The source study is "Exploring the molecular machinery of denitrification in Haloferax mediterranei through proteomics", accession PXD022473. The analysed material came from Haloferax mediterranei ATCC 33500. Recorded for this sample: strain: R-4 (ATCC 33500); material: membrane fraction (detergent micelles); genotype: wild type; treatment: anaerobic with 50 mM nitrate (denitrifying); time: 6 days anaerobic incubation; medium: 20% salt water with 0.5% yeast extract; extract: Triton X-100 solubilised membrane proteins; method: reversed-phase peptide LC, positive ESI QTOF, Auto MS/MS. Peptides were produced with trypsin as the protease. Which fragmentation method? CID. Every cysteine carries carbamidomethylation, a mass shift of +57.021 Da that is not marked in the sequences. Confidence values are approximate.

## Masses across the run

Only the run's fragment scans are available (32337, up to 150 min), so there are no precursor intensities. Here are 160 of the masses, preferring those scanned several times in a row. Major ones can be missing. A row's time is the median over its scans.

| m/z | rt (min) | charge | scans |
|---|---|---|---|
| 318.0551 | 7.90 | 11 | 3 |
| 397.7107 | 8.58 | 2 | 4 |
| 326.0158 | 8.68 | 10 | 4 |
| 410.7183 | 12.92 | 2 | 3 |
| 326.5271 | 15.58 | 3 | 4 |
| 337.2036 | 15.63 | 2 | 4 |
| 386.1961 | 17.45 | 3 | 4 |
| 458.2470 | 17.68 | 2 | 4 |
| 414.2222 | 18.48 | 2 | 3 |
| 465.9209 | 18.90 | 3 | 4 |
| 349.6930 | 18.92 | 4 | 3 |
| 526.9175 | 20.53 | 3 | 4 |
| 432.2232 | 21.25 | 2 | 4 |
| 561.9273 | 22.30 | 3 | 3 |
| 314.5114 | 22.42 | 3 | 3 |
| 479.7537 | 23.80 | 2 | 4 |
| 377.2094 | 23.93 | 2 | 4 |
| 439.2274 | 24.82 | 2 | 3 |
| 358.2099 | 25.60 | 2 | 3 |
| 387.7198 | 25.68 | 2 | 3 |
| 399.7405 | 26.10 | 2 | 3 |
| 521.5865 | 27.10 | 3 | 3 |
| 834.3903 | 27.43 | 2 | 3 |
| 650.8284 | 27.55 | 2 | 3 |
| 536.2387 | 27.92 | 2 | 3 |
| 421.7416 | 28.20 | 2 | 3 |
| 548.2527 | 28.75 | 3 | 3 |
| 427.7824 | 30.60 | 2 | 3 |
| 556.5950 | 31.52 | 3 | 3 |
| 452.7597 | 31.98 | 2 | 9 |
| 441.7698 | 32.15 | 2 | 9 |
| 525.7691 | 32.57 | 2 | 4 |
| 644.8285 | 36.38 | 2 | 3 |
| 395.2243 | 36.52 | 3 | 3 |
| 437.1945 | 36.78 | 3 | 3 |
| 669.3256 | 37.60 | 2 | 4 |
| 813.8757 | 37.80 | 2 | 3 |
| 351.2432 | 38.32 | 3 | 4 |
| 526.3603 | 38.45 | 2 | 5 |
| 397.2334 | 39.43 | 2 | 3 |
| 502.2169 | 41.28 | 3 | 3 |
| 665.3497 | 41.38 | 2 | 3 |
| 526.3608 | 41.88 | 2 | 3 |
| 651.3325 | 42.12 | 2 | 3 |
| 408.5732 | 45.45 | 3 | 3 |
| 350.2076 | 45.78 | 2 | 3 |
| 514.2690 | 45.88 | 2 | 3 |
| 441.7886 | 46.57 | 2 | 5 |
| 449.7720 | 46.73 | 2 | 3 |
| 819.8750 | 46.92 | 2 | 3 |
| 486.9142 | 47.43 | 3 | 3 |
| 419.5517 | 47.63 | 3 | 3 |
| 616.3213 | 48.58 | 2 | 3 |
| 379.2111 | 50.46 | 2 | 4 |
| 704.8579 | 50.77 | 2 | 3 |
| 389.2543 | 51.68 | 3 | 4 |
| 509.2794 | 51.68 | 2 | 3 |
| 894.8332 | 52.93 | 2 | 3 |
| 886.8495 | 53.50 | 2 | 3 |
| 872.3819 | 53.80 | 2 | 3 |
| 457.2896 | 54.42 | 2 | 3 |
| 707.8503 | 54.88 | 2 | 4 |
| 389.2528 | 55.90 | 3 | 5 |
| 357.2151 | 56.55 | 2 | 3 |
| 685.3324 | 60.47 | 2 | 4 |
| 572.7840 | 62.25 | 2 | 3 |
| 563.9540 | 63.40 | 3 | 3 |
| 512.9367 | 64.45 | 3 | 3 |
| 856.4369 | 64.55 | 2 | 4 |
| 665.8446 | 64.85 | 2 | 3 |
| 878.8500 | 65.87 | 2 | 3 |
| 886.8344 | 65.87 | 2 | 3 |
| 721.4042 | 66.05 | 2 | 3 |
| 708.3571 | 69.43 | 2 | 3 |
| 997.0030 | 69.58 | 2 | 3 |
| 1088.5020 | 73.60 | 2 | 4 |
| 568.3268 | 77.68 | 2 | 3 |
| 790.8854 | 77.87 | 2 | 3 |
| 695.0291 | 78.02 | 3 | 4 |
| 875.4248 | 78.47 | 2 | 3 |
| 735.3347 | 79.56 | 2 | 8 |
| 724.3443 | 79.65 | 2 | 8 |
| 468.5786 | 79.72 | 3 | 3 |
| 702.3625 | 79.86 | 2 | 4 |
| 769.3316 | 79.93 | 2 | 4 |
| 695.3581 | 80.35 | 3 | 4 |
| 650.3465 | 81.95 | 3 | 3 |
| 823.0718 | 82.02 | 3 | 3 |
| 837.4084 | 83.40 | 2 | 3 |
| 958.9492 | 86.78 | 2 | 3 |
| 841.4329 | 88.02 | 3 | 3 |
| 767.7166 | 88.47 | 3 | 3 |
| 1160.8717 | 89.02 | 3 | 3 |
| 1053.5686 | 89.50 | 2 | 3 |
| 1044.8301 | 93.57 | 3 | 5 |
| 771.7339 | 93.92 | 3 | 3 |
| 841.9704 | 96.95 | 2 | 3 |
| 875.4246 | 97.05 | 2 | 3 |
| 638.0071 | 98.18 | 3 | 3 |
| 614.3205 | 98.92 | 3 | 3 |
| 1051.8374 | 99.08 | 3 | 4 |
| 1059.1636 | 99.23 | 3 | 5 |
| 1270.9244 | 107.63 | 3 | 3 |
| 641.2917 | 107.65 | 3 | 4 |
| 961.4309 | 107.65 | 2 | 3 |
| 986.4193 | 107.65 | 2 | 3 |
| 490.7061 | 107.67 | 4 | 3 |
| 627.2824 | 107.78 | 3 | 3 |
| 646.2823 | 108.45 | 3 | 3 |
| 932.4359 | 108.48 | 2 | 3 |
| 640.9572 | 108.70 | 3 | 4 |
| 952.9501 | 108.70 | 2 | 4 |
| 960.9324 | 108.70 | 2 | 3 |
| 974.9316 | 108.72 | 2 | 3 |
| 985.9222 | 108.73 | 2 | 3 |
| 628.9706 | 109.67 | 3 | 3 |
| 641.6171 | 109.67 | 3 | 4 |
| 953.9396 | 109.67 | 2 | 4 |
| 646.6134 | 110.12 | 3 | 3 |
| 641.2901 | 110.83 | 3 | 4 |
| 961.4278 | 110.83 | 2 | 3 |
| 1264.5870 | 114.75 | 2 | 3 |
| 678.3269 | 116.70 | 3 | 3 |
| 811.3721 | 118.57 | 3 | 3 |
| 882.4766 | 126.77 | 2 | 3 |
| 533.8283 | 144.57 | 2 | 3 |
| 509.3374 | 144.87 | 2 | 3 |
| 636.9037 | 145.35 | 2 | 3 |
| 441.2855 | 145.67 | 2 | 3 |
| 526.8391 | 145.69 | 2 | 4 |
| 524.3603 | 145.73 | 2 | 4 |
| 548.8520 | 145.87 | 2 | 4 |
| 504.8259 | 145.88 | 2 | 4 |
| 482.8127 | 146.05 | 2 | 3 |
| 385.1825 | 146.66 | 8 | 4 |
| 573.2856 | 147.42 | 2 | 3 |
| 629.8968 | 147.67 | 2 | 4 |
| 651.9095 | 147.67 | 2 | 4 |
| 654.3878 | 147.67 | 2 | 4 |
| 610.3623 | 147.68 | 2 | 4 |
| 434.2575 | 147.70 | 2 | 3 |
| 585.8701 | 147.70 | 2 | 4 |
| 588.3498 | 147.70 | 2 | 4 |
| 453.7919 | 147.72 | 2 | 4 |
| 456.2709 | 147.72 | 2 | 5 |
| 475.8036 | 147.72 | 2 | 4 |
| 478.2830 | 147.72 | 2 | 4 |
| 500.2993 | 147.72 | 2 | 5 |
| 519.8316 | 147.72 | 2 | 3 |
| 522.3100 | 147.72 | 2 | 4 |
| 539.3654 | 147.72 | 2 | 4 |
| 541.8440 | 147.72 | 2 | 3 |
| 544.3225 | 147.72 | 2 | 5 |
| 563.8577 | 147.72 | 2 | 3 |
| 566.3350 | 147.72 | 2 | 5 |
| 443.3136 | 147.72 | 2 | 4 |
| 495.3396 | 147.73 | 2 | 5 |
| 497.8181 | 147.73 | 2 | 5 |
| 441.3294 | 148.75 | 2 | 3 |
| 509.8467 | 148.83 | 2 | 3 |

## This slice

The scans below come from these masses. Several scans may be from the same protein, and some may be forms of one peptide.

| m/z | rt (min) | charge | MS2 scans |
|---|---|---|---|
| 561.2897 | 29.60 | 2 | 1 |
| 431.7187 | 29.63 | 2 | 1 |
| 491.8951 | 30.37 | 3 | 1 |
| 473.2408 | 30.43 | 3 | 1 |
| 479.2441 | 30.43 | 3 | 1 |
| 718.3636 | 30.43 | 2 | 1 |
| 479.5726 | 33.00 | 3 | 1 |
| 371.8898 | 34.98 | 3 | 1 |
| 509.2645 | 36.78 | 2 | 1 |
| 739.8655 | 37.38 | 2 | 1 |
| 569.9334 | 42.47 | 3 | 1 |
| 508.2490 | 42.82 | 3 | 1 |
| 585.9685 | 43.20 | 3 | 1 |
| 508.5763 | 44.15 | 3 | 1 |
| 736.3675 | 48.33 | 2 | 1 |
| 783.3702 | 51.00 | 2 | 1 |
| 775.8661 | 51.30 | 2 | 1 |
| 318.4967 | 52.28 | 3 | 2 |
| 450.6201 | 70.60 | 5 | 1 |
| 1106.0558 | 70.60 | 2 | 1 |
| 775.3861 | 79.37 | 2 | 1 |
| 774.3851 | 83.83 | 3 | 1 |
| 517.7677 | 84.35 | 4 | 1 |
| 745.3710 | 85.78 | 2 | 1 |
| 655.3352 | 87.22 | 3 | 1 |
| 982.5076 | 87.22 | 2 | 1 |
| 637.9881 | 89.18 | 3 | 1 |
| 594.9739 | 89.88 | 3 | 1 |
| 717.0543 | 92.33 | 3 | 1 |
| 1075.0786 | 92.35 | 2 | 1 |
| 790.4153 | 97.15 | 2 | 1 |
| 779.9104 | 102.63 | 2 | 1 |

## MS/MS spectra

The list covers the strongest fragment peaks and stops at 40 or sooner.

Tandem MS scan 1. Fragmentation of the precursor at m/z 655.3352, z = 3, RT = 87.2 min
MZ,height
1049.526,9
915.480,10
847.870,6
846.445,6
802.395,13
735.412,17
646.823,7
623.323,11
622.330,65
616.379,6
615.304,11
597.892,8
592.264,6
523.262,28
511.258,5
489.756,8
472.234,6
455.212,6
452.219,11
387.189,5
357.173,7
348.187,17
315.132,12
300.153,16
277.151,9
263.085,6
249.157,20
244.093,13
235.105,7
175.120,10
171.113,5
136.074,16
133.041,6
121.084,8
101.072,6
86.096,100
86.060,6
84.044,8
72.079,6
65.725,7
Candidates, best first:
#1 IYAEDPLLADQLVANYR (prob. 90%)
Assigned peaks: L/I immonium 86.096, y5 622.330, y4 523.262, a2 249.157, b3 348.187, y6 735.412, Y immonium 136.074, internal LAD 300.153, internal DQ 244.093, b7 802.395, y3 452.219, y1 175.120, b8 915.480, b2 277.151, y9 1049.526, y8²⁺ 489.756, E-H2O immonium 84.044, internal DQL 357.173, internal YA 235.105, y7-NH3 846.445, internal EDPL 455.212, V immonium 72.079, Q immonium 101.072, b5 592.264, internal VA 171.113

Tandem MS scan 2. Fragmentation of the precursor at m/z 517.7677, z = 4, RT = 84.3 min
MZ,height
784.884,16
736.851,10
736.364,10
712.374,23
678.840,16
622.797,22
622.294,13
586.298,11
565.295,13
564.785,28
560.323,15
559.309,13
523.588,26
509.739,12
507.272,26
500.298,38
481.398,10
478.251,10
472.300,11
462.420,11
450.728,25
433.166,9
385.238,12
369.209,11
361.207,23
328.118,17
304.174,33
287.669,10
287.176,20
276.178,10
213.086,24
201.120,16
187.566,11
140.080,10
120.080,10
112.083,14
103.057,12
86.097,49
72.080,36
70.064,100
Candidates, best first:
#1 RFPVPDLDDLPDDLRER (prob. 99%)
Assigned peaks: P immonium 70.064, L/I immonium 86.097, b4 500.298, V immonium 72.080, b2 304.174, y9²⁺ 564.785, y8²⁺ 507.272, y13³⁺ 523.588, y7²⁺ 450.728, internal PD 213.086, b6 712.374, y4²⁺ 287.176, y13²⁺ 784.884, b3²⁺ 201.120, y11²⁺ 678.840, y10²⁺ 622.294, a4 472.300, y12²⁺ 736.364, F immonium 120.080, a2 276.178

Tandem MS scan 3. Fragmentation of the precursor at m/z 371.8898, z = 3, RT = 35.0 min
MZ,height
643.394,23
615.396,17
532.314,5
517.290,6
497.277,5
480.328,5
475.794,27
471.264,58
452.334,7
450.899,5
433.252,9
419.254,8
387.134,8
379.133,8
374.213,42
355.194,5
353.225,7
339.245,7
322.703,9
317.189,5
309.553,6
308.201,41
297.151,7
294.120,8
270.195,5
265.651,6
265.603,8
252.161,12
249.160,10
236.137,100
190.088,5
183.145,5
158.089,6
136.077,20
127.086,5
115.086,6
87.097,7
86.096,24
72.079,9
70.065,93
Candidates, best first:
#1 YLRPLPGAAR (prob. 99%)
Assigned peaks: y5²⁺ 236.137, P immonium 70.065, y5 471.264, y4 374.213, y9²⁺ 475.794, L/I immonium 86.096, b5 643.394, Y immonium 136.077, a5 615.396, a2 249.160, b3 433.252, y8²⁺ 419.254, y1-NH3 158.089, b4²⁺ 265.651, y3 317.189, internal LRPL 480.328

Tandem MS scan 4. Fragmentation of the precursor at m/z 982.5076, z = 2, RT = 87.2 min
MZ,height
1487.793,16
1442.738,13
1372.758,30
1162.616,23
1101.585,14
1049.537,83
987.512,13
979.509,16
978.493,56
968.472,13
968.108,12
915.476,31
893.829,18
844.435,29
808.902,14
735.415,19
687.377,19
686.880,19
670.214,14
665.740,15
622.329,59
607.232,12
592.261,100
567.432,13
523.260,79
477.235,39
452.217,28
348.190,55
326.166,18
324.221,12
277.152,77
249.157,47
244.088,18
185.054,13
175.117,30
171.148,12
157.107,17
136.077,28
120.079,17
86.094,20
Same neutral mass as scan 1, at another charge and at about the same time. Shared peaks include that scan's b5, b8, y1, y3, y4, y5, y6 and y9.
Candidates, best first:
#1 IYAEDPLLADQLVANYR (prob. 99%)
Assigned peaks: b5 592.261, y9 1049.537, y4 523.260, b2 277.152, y5 622.329, y8 978.493, b3 348.190, a2 249.157, b4 477.235, b8 915.476, y12 1372.758, y1 175.117, y15²⁺ 844.435, Y immonium 136.077, y3 452.217, y10 1162.616, L/I immonium 86.094, y6 735.415, y12²⁺ iso1 687.377, y12²⁺ 686.880, y1-H2O 157.107, y13 1487.793, y14²⁺ 808.902

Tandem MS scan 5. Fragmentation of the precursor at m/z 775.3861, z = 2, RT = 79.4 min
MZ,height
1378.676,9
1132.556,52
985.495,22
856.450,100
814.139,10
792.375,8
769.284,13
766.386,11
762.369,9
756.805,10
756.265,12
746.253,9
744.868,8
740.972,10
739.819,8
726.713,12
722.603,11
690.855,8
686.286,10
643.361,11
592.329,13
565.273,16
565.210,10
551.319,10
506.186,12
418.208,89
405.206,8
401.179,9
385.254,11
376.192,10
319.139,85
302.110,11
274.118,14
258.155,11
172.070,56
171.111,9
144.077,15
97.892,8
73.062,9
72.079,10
Candidates, best first:
#1 [Carbamyl]-QFVFEPGTSEPLR (prob. 90%)
Assigned peaks: y8 856.450, b3 418.208, b2 319.139, b1 172.070, y10 1132.556, y9 985.495, b4 565.273, a1 144.077, b2-NH3 302.110, precursor-H2O²⁺ 766.386, y3 385.254, V immonium 72.079, b3-NH3 401.179, y12 1378.676

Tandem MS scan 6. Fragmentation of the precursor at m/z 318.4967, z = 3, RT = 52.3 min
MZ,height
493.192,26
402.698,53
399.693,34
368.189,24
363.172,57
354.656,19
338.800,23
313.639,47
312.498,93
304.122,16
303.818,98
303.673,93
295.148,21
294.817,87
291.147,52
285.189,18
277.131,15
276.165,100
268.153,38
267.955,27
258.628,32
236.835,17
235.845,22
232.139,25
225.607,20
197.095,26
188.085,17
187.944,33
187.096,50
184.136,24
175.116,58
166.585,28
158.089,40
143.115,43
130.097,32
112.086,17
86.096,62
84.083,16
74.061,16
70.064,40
Candidates, best first: no peptide assigned

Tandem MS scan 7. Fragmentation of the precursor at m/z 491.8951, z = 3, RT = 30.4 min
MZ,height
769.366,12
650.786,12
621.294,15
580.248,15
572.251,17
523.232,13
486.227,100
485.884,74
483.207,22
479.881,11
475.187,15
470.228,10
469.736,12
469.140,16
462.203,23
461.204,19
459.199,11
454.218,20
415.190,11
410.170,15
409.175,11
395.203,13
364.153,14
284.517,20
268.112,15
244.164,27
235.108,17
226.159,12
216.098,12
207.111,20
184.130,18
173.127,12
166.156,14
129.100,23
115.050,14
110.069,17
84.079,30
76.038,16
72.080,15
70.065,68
Candidates, best first: no confident match

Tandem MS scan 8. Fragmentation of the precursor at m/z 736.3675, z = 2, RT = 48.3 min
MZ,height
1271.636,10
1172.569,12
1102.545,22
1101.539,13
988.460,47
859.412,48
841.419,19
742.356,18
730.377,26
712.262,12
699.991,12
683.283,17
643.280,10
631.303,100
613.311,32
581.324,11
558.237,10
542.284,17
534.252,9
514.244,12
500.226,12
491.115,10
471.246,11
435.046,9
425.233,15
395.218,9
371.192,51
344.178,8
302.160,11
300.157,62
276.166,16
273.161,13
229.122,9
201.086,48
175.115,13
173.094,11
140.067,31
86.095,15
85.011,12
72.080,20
Candidates, best first:
#1 AEVAIEEVPEETR (prob. 99%)
Assigned peaks: y5 631.303, b3 300.157, b4 371.192, y7 859.412, b2 201.086, y8 988.460, b6 613.311, y6 730.377, V immonium 72.080, b8 841.419, b7 742.356, y2 276.166, L/I immonium 86.095, y9 1101.539, y10 1172.569, internal IEEV 471.246, a2 173.094, y11 1271.636, y4 534.252

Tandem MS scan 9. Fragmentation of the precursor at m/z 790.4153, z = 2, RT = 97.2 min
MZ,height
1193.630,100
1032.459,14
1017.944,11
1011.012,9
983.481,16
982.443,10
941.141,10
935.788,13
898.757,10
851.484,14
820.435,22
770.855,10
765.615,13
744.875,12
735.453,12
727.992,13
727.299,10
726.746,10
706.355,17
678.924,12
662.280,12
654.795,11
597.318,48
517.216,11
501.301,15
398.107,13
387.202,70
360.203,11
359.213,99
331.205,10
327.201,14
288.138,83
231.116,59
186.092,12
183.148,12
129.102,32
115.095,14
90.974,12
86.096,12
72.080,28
Candidates, best first:
#1 VMGVPLYGFDGLVGR (prob. 90%)
Assigned peaks: y11 1193.630, a4 359.213, b3 288.138, b4 387.202, b2 231.116, y11²⁺ 597.318, V immonium 72.080, y8 820.435, y9 983.481, internal GLVG 327.201, L/I immonium 86.096, y3 331.205

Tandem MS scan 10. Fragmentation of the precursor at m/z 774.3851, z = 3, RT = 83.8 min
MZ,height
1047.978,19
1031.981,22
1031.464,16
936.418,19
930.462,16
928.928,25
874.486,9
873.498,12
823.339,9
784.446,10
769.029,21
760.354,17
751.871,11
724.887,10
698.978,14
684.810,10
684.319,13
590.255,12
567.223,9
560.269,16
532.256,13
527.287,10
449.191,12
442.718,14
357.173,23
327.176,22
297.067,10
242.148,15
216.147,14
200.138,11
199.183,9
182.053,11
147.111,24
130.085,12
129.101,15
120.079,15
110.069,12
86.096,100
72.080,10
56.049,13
Candidates, best first:
#1 IITHPNFNGNTLDNDIMLIK, carrying a potassium ion in place of a proton (+37.956 Da) at an undetermined site (prob. 40%)
Assigned peaks: L/I immonium 86.096, y16²⁺ 928.928, y1 147.111, y18²⁺ 1047.978, b18²⁺ 1031.464, F immonium 120.079, y1-H2O 129.101, y7²⁺ 442.718, y12-NH3²⁺ 684.319, y1-NH3 130.085, H immonium 110.069, a2 199.183

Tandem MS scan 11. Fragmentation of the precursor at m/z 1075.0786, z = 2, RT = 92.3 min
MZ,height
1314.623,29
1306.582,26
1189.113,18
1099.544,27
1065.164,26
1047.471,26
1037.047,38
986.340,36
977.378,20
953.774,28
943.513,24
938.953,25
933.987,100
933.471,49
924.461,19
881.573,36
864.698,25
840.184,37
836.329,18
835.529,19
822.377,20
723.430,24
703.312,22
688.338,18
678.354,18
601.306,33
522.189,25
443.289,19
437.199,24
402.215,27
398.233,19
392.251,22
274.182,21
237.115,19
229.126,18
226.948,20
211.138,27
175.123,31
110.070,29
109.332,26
Candidates, best first:
#1 LGIPLVEIGTGPDISSPEQAR (prob. 60%)
Assigned peaks: y18²⁺ 933.471, y13 1314.623, y10 1099.544, b8 835.529, y18-H2O²⁺ 924.461, y2-NH3 229.126

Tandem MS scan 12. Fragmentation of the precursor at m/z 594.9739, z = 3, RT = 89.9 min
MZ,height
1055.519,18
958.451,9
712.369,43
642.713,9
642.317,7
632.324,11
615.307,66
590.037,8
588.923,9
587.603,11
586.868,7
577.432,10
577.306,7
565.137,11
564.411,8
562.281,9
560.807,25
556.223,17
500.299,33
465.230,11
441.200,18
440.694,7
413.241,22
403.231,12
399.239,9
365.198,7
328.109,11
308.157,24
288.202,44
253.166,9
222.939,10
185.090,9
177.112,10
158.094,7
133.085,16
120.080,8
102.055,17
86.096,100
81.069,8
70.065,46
Against scan 2, the neutral mass is about 285.14 Da lighter. Recurring here: that scan's b4 and b6. Shifted by that mass, divided by the ion's charge: scan 2's y7²⁺ to 308.157 (y5²⁺ here), y13²⁺ to 642.317 (y11²⁺ here).
Candidates, best first:
#1 RFPVPDLDDLPDDLR (prob. 99%)
Assigned peaks: L/I immonium 86.096, y5 615.307, P immonium 70.065, y2 288.202, b6 712.369, b4 500.299, y5²⁺ 308.157, b7²⁺ 413.241, b9 1055.519, internal PDLD 441.200, internal PDLDD 556.223, y3 403.231, y8 958.451, F immonium 120.080, y11²⁺ 642.317, y1-NH3 158.094

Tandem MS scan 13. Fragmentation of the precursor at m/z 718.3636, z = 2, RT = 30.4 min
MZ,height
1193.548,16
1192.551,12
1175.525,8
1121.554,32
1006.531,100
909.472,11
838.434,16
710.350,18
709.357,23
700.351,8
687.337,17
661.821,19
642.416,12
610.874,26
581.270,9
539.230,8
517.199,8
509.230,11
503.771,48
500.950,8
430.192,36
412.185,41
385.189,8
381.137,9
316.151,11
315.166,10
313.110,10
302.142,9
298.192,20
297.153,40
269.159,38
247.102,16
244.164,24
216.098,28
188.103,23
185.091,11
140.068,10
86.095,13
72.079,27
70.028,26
Candidates, best first:
#1 GGTVDPATLNEHPK (prob. 90%)
Assigned peaks: y9 1006.531, y9²⁺ 503.771, b5-H2O 412.185, b4-H2O 297.153, b5 430.192, y10 1121.554, b3 216.098, V immonium 72.079, y2 244.164, precursor-H2O²⁺ 709.357, a3 188.103, y7 838.434, b12 iso1 1193.548, L/I immonium 86.095, b12 1192.551, b6-H2O 509.230, y8 909.472, internal TVD 316.151, b4 315.166, b12-NH3 1175.525

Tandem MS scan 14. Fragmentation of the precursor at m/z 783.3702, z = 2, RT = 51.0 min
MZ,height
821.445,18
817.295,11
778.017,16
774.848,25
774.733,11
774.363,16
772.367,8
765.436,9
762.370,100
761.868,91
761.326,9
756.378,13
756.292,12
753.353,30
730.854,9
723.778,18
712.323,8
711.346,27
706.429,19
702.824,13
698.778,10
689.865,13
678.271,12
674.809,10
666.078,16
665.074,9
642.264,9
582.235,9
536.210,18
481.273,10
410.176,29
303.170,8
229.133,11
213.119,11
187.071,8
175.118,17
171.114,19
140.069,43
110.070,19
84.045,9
Candidates, best first:
#1 [Carbamyl]-TGENHYDVYVVAR (prob. 40%)
Assigned peaks: y12²⁺ 711.346, precursor-NH3²⁺ 774.848, y6 706.429, H immonium 110.070, y7 821.445, y1 175.118, precursor-H2O²⁺ 774.363, y12-NH3²⁺ 702.824, y2-NH3 229.133, E-H2O immonium 84.045, b5 582.235

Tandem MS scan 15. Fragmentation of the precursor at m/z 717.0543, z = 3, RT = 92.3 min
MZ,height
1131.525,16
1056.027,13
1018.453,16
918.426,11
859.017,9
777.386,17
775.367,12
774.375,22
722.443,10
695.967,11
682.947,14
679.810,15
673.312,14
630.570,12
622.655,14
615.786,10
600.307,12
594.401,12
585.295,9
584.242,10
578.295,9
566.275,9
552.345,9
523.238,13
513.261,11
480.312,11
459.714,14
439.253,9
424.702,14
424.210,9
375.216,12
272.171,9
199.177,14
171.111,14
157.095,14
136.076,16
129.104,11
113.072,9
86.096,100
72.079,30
Candidates, best first:
#1 LGIPLVEIGTGPDISSPEQAR (prob. 60%)
Assigned peaks: L/I immonium 86.096, V immonium 72.079, y7 774.375, y18³⁺ 622.655, b2 171.111, y5 600.307, b7 722.443, internal PLVE 439.253

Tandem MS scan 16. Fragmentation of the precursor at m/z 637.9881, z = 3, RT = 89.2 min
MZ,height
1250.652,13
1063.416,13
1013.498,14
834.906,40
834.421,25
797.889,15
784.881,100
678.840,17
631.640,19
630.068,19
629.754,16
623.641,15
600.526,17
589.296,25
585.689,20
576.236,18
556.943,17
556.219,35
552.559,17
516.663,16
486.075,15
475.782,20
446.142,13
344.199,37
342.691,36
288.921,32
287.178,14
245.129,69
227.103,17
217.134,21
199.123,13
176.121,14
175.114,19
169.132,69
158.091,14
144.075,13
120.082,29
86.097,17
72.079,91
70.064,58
Against scan 2, this peptide measures about 156.10 Da lighter. Shared peaks include scan 2's y4²⁺, y11²⁺ and y13²⁺. Shifted by that mass: that scan's b4 to 344.199 (b3 here).
Candidates, best first:
#1 FPVPDLDDLPDDLRER (prob. 90%)
Assigned peaks: y13²⁺ 784.881, V immonium 72.079, b2 245.129, P immonium 70.064, b3 344.199, F immonium 120.082, y14²⁺ 834.421, a2 217.134, L/I immonium 86.097, y11²⁺ 678.840, y1-NH3 158.091, y4²⁺ 287.178

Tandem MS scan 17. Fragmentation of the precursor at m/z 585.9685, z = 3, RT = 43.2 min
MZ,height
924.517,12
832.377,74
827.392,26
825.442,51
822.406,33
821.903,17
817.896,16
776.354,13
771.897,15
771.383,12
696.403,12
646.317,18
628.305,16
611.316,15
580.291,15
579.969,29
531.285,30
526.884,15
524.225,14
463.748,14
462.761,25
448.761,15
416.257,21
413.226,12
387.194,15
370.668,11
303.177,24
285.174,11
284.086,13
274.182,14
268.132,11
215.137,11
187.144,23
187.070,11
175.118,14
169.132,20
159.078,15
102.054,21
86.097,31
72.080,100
Candidates, best first:
#1 LTERPVEVGEDDLQR (prob. 99%)
Assigned peaks: V immonium 72.080, y7 832.377, b7 825.442, y14²⁺ iso1 822.406, L/I immonium 86.097, y4 531.285, precursor-H2O³⁺ 579.969, b8²⁺ 462.761, y2 303.177, a2 187.144, E immonium 102.054, y3 416.257, y5 646.317, y14²⁺ 821.903, y5-H2O 628.305, y10²⁺ 580.291, internal GE-CO 159.078, y1 175.118, b7²⁺ 413.226, b8 924.517, b6 696.403, y13²⁺ 771.383, b2 215.137, internal GE 187.070

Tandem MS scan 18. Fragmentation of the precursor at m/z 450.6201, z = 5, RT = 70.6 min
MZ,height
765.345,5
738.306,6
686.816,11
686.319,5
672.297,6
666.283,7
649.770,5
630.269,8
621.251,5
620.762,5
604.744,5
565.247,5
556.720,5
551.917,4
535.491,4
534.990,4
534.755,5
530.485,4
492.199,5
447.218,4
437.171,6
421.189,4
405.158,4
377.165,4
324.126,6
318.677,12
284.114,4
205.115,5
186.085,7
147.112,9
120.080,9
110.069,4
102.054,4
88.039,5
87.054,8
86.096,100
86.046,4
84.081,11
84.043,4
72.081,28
Candidates, best first: no reliable match

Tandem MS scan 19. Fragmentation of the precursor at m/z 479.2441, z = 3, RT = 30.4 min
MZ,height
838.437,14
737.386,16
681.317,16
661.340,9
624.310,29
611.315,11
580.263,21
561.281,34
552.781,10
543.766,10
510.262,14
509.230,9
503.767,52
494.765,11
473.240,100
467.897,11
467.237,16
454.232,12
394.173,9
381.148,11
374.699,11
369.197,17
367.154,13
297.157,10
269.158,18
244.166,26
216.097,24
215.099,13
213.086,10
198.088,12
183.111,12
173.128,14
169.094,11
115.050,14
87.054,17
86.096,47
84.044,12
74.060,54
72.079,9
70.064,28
The same neutral mass as scan 13, at another charge and at about the same time. Recurring here: that scan's b3, y2, y7 and y9²⁺.
Candidates, best first:
#1 GGTVDPATLNEHPK (prob. 99%)
Assigned peaks: precursor-H2O³⁺ 473.240, y1²⁺ 74.060, y9²⁺ 503.767, L/I immonium 86.096, y10²⁺ 561.281, y5 624.310, P immonium 70.064, y2 244.166, b3 216.097, b7-H2O 580.263, a2 87.054, y6²⁺ 369.197, b8-H2O 681.317, y6 737.386, b2 115.050, y4 510.262, y7 838.437, internal VD 215.099, E-H2O immonium 84.044, b3-H2O 198.088, internal NEH 381.148, y9-H2O²⁺ 494.765, internal DP 213.086, b4-H2O 297.157, y12²⁺ 661.340, b6-H2O 509.230, V immonium 72.079

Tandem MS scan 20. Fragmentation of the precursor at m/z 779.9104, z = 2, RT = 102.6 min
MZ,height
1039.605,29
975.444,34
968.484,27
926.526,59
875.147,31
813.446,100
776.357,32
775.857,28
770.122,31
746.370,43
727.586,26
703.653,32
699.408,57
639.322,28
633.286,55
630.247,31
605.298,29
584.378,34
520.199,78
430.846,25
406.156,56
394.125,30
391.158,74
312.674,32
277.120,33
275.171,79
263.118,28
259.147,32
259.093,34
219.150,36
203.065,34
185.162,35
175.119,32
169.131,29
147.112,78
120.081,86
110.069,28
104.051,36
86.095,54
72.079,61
Candidates, best first:
#1 [Carbamyl]-AFEELLNDPVIQK (prob. 90%)
Assigned peaks: y7 813.446, F immonium 120.081, y2 275.171, y1 147.112, b4 520.199, b3 391.158, V immonium 72.079, y8 926.526, y6 699.408, b5 633.286, L/I immonium 86.095, b6 746.370, y5 584.378, internal EE 259.093, b8 975.444, y9 1039.605

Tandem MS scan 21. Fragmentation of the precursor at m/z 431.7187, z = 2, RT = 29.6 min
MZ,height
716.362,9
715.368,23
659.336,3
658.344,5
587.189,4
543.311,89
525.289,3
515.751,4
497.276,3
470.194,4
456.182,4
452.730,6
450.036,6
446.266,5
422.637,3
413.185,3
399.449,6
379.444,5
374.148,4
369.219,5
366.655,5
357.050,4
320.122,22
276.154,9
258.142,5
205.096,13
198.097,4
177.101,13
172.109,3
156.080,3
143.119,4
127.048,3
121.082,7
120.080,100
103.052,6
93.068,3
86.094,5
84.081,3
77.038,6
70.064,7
Candidates, best first:
#1 FGDPGIEK (prob. 99%)
Assigned peaks: F immonium 120.080, y5 543.311, y7 715.368, b3 320.122, a2 177.101, b2 205.096, y2 276.154, F immonium iso1 121.082, P immonium 70.064, L/I immonium 86.094, y6 658.344, y2-H2O 258.142, b5-H2O 456.182, K-NH3 immonium 84.081

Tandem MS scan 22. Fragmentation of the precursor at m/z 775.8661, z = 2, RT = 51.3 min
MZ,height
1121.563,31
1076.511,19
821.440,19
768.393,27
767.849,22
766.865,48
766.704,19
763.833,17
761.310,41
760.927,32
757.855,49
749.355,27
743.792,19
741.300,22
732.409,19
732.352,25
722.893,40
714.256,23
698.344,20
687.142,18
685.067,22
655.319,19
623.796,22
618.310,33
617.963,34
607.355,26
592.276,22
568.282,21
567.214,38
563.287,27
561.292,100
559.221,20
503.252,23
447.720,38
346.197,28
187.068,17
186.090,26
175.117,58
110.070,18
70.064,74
Candidates, best first:
#1 [Formyl]-TGENHYDVYVVAR (prob. 55%)
#2 T[Formyl]GENHYDVYVVAR (prob. 30%)
The fragments leave the site open.
Assigned peaks (top candidate): y9²⁺ 561.292, y1 175.117, precursor-H2O²⁺ 766.865, b5 567.214, y10²⁺ 618.310, y9 1121.563, y5 607.355, y7 821.440, H immonium 110.070, b2 187.068

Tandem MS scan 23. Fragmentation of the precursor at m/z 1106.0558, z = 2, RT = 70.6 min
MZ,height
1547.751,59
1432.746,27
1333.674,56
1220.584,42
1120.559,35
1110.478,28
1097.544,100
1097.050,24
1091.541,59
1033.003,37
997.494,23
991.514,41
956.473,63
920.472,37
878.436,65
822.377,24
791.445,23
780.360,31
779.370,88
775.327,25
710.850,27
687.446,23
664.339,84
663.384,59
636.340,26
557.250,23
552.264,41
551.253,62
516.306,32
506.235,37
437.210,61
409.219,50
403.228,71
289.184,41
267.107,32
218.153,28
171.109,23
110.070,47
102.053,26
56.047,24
Candidates, best first:
#1 LGEHNIDVLEGNEQFINAAK (prob. 99%)
Assigned peaks: precursor-NH3²⁺ 1097.544, b7 779.370, b6 664.339, y4 403.228, b8 878.436, y17²⁺ 956.473, b5 551.253, b4 437.210, y14 1547.751, y6 663.384, y10 1091.541, y12 1333.674, a4 409.219, H immonium 110.070, y11 1220.584, b10-NH3²⁺ 552.264, b9 991.514, y3 289.184, b19²⁺ 1033.003, y8 920.472, b10 1120.559, y5 516.306, internal EH 267.107, y2 218.153, b13²⁺ 710.850, y13 1432.746, a6 636.340, E immonium 102.053, precursor-H2O²⁺ 1097.050, b18²⁺ 997.494, y7 791.445

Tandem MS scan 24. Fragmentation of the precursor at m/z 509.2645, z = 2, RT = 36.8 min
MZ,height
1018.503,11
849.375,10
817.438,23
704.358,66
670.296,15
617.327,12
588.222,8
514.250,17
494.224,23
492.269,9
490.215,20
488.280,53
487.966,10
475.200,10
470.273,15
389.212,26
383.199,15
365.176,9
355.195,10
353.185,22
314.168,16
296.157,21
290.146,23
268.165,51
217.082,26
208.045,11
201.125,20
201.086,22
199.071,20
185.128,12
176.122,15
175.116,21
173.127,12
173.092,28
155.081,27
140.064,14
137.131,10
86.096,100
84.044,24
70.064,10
Candidates, best first:
#1 EAISEVVDR (prob. 99%)
Assigned peaks: L/I immonium 86.096, y6 704.358, y4 488.280, a2 173.092, y3 389.212, internal SE 217.082, E-H2O immonium 84.044, y7 817.438, y2 290.146, b2 201.086, y1 175.116, b3-H2O 296.157, internal SE-H2O 199.071, b3 314.168, y4-H2O 470.273, b4-H2O 383.199, y5 617.327, internal AI 185.128

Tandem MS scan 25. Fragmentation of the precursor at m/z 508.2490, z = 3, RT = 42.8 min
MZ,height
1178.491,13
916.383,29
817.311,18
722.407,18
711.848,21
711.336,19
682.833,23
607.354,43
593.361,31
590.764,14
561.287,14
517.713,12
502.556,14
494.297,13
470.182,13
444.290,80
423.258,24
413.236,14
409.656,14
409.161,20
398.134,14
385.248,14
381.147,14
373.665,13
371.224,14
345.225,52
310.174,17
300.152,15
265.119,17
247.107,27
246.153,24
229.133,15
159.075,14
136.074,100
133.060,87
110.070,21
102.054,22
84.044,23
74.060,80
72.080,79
Candidates, best first:
#1 TGENHYDVYVVAR (prob. 99%)
Assigned peaks: Y immonium 136.074, a1 74.060, y4 444.290, V immonium 72.080, y3 345.225, y5 607.354, b8 916.383, y2 246.153, y11²⁺ 682.833, E-H2O immonium 84.044, E immonium 102.054, H immonium 110.070, b7²⁺ 409.161, y12²⁺ 711.336, b7 817.311, y2-NH3 229.133, y9²⁺ 561.287, internal ENH 381.147, b2 159.075, b10 1178.491

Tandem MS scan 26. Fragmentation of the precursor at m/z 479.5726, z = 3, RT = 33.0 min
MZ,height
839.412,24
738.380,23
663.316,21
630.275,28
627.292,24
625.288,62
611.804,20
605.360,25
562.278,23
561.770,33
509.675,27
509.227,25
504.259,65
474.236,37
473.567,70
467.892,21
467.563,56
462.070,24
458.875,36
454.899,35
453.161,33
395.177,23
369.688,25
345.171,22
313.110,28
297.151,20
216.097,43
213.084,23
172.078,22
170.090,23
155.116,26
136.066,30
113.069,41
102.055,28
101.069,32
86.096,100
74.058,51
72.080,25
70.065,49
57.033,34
Relative to scan 13, this peptide measures about 0.98 Da heavier. Recurring here: that scan's b3. Moved by the same mass, divided by the ion's charge: that scan's y7 to 839.412, y9²⁺ to 504.259.
Candidates, best first:
#1 GGTVDPATLN[Deamidated]EHPK (prob. 50%)
Assigned peaks: L/I immonium 86.096, precursor-H2O³⁺ 473.567, y9²⁺ 504.259, y5 625.288, y1²⁺ 74.058, P immonium 70.065, b3 216.097, y10²⁺ 561.770, E immonium 102.055, V immonium 72.080, y6²⁺ 369.688, b6-H2O 509.227, y7 839.412, internal PATLN[Deamidated]E 627.292, internal DP 213.084, y6 738.380, b4-H2O 297.151

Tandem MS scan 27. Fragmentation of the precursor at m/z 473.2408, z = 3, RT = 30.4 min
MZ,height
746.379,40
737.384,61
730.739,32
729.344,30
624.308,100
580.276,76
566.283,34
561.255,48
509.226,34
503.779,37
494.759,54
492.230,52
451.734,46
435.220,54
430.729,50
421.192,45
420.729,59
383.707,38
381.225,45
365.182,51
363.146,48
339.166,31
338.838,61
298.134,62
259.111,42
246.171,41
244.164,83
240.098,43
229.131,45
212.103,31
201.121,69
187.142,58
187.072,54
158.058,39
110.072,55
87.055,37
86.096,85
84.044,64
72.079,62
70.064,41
Against scan 19, the neutral mass is about 18.01 Da lighter. The peaks in common include that scan's y2, y5 and y6. Shifted by that mass, divided by the ion's charge: that scan's y9²⁺ to 494.759.
Candidates, best first:
#1 GGTVDPAT[Dehydrated]LNEHPK (prob. 80%)
Assigned peaks: y5 624.308, L/I immonium 86.096, y2 244.164, b7-H2O 580.276, E-H2O immonium 84.044, V immonium 72.079, y6 737.384, H immonium 110.072, y9²⁺ 494.759, y3 381.225, P immonium 70.064, a2 87.055, b6-H2O 509.226

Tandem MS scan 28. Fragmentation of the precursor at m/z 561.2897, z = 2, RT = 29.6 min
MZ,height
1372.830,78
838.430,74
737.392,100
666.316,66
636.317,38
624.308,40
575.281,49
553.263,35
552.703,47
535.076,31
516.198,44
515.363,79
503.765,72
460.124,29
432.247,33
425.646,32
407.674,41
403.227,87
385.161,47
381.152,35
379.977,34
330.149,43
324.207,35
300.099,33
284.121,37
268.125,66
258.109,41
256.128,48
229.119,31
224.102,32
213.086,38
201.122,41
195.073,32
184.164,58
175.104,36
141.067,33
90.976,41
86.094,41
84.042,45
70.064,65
Against scan 19, the neutral mass is about 314.15 Da lighter. The peaks in common include scan 19's y5, y6, y7 and y9²⁺.
Candidates, best first:
#1 DPATLNEHPK (prob. 90%)
Assigned peaks: y6 737.392, y7 838.430, y9²⁺ 503.765, P immonium 70.064, a3 256.128, E-H2O immonium 84.042, L/I immonium 86.094, y5 624.308, b2 213.086, b3 284.121, internal NEH 381.152, b2-H2O 195.073

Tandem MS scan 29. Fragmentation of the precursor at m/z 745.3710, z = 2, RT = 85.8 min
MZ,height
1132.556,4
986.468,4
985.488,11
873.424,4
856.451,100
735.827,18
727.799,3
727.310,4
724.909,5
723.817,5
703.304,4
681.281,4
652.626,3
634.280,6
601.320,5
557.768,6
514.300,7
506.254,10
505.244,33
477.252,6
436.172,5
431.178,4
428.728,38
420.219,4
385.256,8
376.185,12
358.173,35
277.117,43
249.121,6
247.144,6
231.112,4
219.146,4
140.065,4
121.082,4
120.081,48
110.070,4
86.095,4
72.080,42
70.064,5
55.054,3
Relative to scan 5, this peptide measures about 60.03 Da lighter. Shared peaks include scan 5's y3, y8, y9 and y10. Moved by the same mass: scan 5's b3 to 358.173, b4 to 505.244.
Candidates, best first:
#1 [Gln->pyro-Glu]-QFVFEPGTSEPLR (prob. 99%)
Assigned peaks: y8 856.451, F immonium 120.081, internal FE 277.117, V immonium 72.080, y8²⁺ 428.728, b3 358.173, b4 505.244, internal VFE 376.185, y9 985.488, y3 385.256, y4 514.300, b5 634.280, internal FE-CO 249.121, internal FV 247.144, y10-H2O²⁺ 557.768, P immonium 70.064, y5 601.320, y8-NH3²⁺ 420.219, L/I immonium 86.095, internal FV-CO 219.146, a2 231.112, y10 1132.556

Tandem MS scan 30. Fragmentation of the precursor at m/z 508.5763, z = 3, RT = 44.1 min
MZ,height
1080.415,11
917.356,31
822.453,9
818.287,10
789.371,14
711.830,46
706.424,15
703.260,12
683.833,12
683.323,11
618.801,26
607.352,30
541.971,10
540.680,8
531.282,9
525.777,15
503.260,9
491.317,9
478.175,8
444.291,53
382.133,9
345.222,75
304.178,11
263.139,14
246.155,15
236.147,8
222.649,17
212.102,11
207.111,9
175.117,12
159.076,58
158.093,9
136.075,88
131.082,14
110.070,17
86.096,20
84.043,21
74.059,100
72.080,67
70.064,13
Against scan 25, this peptide measures about 0.98 Da heavier. Recurring here: that scan's b2, y2, y3, y4 and y5. Shifted by that mass, divided by the ion's charge: scan 25's b7 to 818.287, b8 to 917.356, y11²⁺ to 683.323, y12²⁺ to 711.830.
Candidates, best first:
#1 TGEN[Deamidated]HYDVYVVAR (prob. 95%)
Assigned peaks: a1 74.059, Y immonium 136.075, y3 345.222, V immonium 72.080, b2 159.076, y4 444.291, y12²⁺ 711.830, b8 917.356, y5 607.352, y10²⁺ 618.801, E-H2O immonium 84.043, H immonium 110.070, y4²⁺ 222.649, y2 246.155, y6 706.424, internal VY 263.139, a2 131.082, b6 703.260, y1 175.117, y11²⁺ 683.323, b9 1080.415, y5²⁺ 304.178, b7 818.287, y1-NH3 158.093, internal EN[Deamidated]H 382.133

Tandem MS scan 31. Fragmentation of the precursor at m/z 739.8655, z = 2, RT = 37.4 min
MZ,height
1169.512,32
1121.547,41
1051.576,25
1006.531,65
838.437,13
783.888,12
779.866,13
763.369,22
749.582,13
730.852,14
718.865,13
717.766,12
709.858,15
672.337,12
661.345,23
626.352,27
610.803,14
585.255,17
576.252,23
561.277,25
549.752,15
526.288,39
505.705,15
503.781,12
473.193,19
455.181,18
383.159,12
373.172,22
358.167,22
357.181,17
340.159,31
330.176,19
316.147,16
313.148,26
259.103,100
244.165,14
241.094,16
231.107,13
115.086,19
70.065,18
Candidates, best first:
#1 [Carbamyl]-GGTVDPATLNEHPK (prob. 35%)
Assigned peaks: b3 259.103, y9 1006.531, y10 1121.547, b4-H2O 340.159, y10²⁺ 561.277, y12²⁺ 661.345, internal GTVD 373.172, b4 358.167, b5 473.193, a4 330.176, b5-H2O 455.181, P immonium 70.065, internal TVD 316.147, b3-H2O 241.094, y2 244.165, y11²⁺ 610.803, precursor-H2O²⁺ 730.852, y7 838.437, a3 231.107

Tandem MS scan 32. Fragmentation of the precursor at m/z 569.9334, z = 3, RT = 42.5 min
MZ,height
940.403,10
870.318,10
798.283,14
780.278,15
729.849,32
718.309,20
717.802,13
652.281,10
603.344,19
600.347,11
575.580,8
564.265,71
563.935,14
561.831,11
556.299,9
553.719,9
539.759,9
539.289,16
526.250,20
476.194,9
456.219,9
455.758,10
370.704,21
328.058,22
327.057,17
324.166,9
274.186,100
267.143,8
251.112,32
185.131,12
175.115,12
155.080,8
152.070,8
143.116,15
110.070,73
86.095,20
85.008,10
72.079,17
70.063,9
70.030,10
Candidates, best first:
#1 [Acetyl]-AHTDSEDAVHTLDVR (prob. 90%)
Assigned peaks: y2 274.186, H immonium 110.070, precursor-NH3³⁺ 564.265, b2 251.112, y6²⁺ 370.704, L/I immonium 86.095, b13²⁺ iso1 718.309, y5 603.344, V immonium 72.079, b7-H2O 780.278, b7 798.283, precursor-H2O³⁺ 563.935, b13²⁺ 717.802, y1 175.115, y8²⁺ 455.758, a3 324.166

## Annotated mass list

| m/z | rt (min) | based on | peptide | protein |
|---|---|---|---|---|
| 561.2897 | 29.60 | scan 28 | DPATLNEHPK | cbaB |
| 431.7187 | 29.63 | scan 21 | FGDPGIEK | cbaB |
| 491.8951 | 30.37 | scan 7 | no label | - |
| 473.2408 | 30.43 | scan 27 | GGTVDPAT[Dehydrated]LNEHPK (uncertain) | cbaB, if the peptide is right |
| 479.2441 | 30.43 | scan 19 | GGTVDPATLNEHPK | cbaB |
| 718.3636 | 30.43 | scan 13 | GGTVDPATLNEHPK | cbaB |
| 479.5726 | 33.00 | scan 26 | GGTVDPATLN[Deamidated]EHPK (uncertain) | cbaB, if the peptide is right |
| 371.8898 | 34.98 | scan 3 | YLRPLPGAAR | gatE |
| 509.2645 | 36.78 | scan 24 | EAISEVVDR | gatE |
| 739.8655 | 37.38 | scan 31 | [Carbamyl]-GGTVDPATLNEHPK (only a guess) | cbaB, if the peptide is right |
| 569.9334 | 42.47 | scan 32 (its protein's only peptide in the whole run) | [Acetyl]-AHTDSEDAVHTLDVR | DUF2249 domain-containing protein (I3R9M0) (rests on one peptide) |
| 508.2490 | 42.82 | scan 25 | TGENHYDVYVVAR | cbaB |
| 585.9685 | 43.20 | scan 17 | LTERPVEVGEDDLQR | Alkylhydroperoxidase (I3R3Z2) |
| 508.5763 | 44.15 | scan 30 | TGEN[Deamidated]HYDVYVVAR | cbaB |
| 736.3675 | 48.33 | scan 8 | AEVAIEEVPEETR | gatE |
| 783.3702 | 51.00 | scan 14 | [Carbamyl]-TGENHYDVYVVAR (only a guess) | cbaB, if the peptide is right |
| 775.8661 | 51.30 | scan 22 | [Formyl]-TGENHYDVYVVAR (site uncertain) | cbaB |
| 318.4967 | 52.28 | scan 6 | no label | - |
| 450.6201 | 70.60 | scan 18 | no label | - |
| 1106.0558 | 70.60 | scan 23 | LGEHNIDVLEGNEQFINAAK | Trypsin (P00761) of Sus scrofa, a contaminant |
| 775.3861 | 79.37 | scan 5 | [Carbamyl]-QFVFEPGTSEPLR | cbaB |
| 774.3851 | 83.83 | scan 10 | IITHPNFNGNTLDNDIMLIK with a potassium ion in place of a proton (+37.956 Da) (unlocalised) (only a guess) | Trypsin (P00761) of Sus scrofa, a contaminant, if the peptide is right |
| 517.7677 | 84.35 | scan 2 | RFPVPDLDDLPDDLRER | Alkylhydroperoxidase (I3R3Z2) |
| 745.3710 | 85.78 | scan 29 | [Gln->pyro-Glu]-QFVFEPGTSEPLR | cbaB |
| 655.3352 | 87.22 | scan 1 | IYAEDPLLADQLVANYR | Alkylhydroperoxidase (I3R3Z2) |
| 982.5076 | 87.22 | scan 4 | IYAEDPLLADQLVANYR | Alkylhydroperoxidase (I3R3Z2) |
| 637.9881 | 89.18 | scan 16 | FPVPDLDDLPDDLRER | Alkylhydroperoxidase (I3R3Z2) |
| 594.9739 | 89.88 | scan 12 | RFPVPDLDDLPDDLR | Alkylhydroperoxidase (I3R3Z2) |
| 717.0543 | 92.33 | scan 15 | LGIPLVEIGTGPDISSPEQAR (uncertain) | gatE, if the peptide is right |
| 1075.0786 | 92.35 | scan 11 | LGIPLVEIGTGPDISSPEQAR (uncertain) | gatE, if the peptide is right |
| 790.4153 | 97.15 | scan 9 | VMGVPLYGFDGLVGR | gatE |
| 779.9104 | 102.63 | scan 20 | [Carbamyl]-AFEELLNDPVIQK | tfeA |

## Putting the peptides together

- Scans 1, 2, 4, 12, 16 and 17: 5 peptides of Alkylhydroperoxidase (HFX_1239, I3R3Z2). These scans cover residues 8-24, 96-112 and 130-144 of its 193 residues.
- Scans 3, 8, 9 and 24: 4 peptides of Glutamyl-tRNA(Gln) amidotransferase subunit E (gatE, I3R8K8). These scans cover residues 307-321, 397-409, 419-428 and 571-579 of its 624 residues. Scans 11 and 15 may belong here too.
- Scans 5, 13, 19, 21, 22, 25, 28, 29 and 30: 5 peptides of Cytochrome C oxidase subunit II (cbaB, I3R352). These scans cover residues 41-88 of its 182 residues. Scans 14, 26, 27 and 31 may belong here too.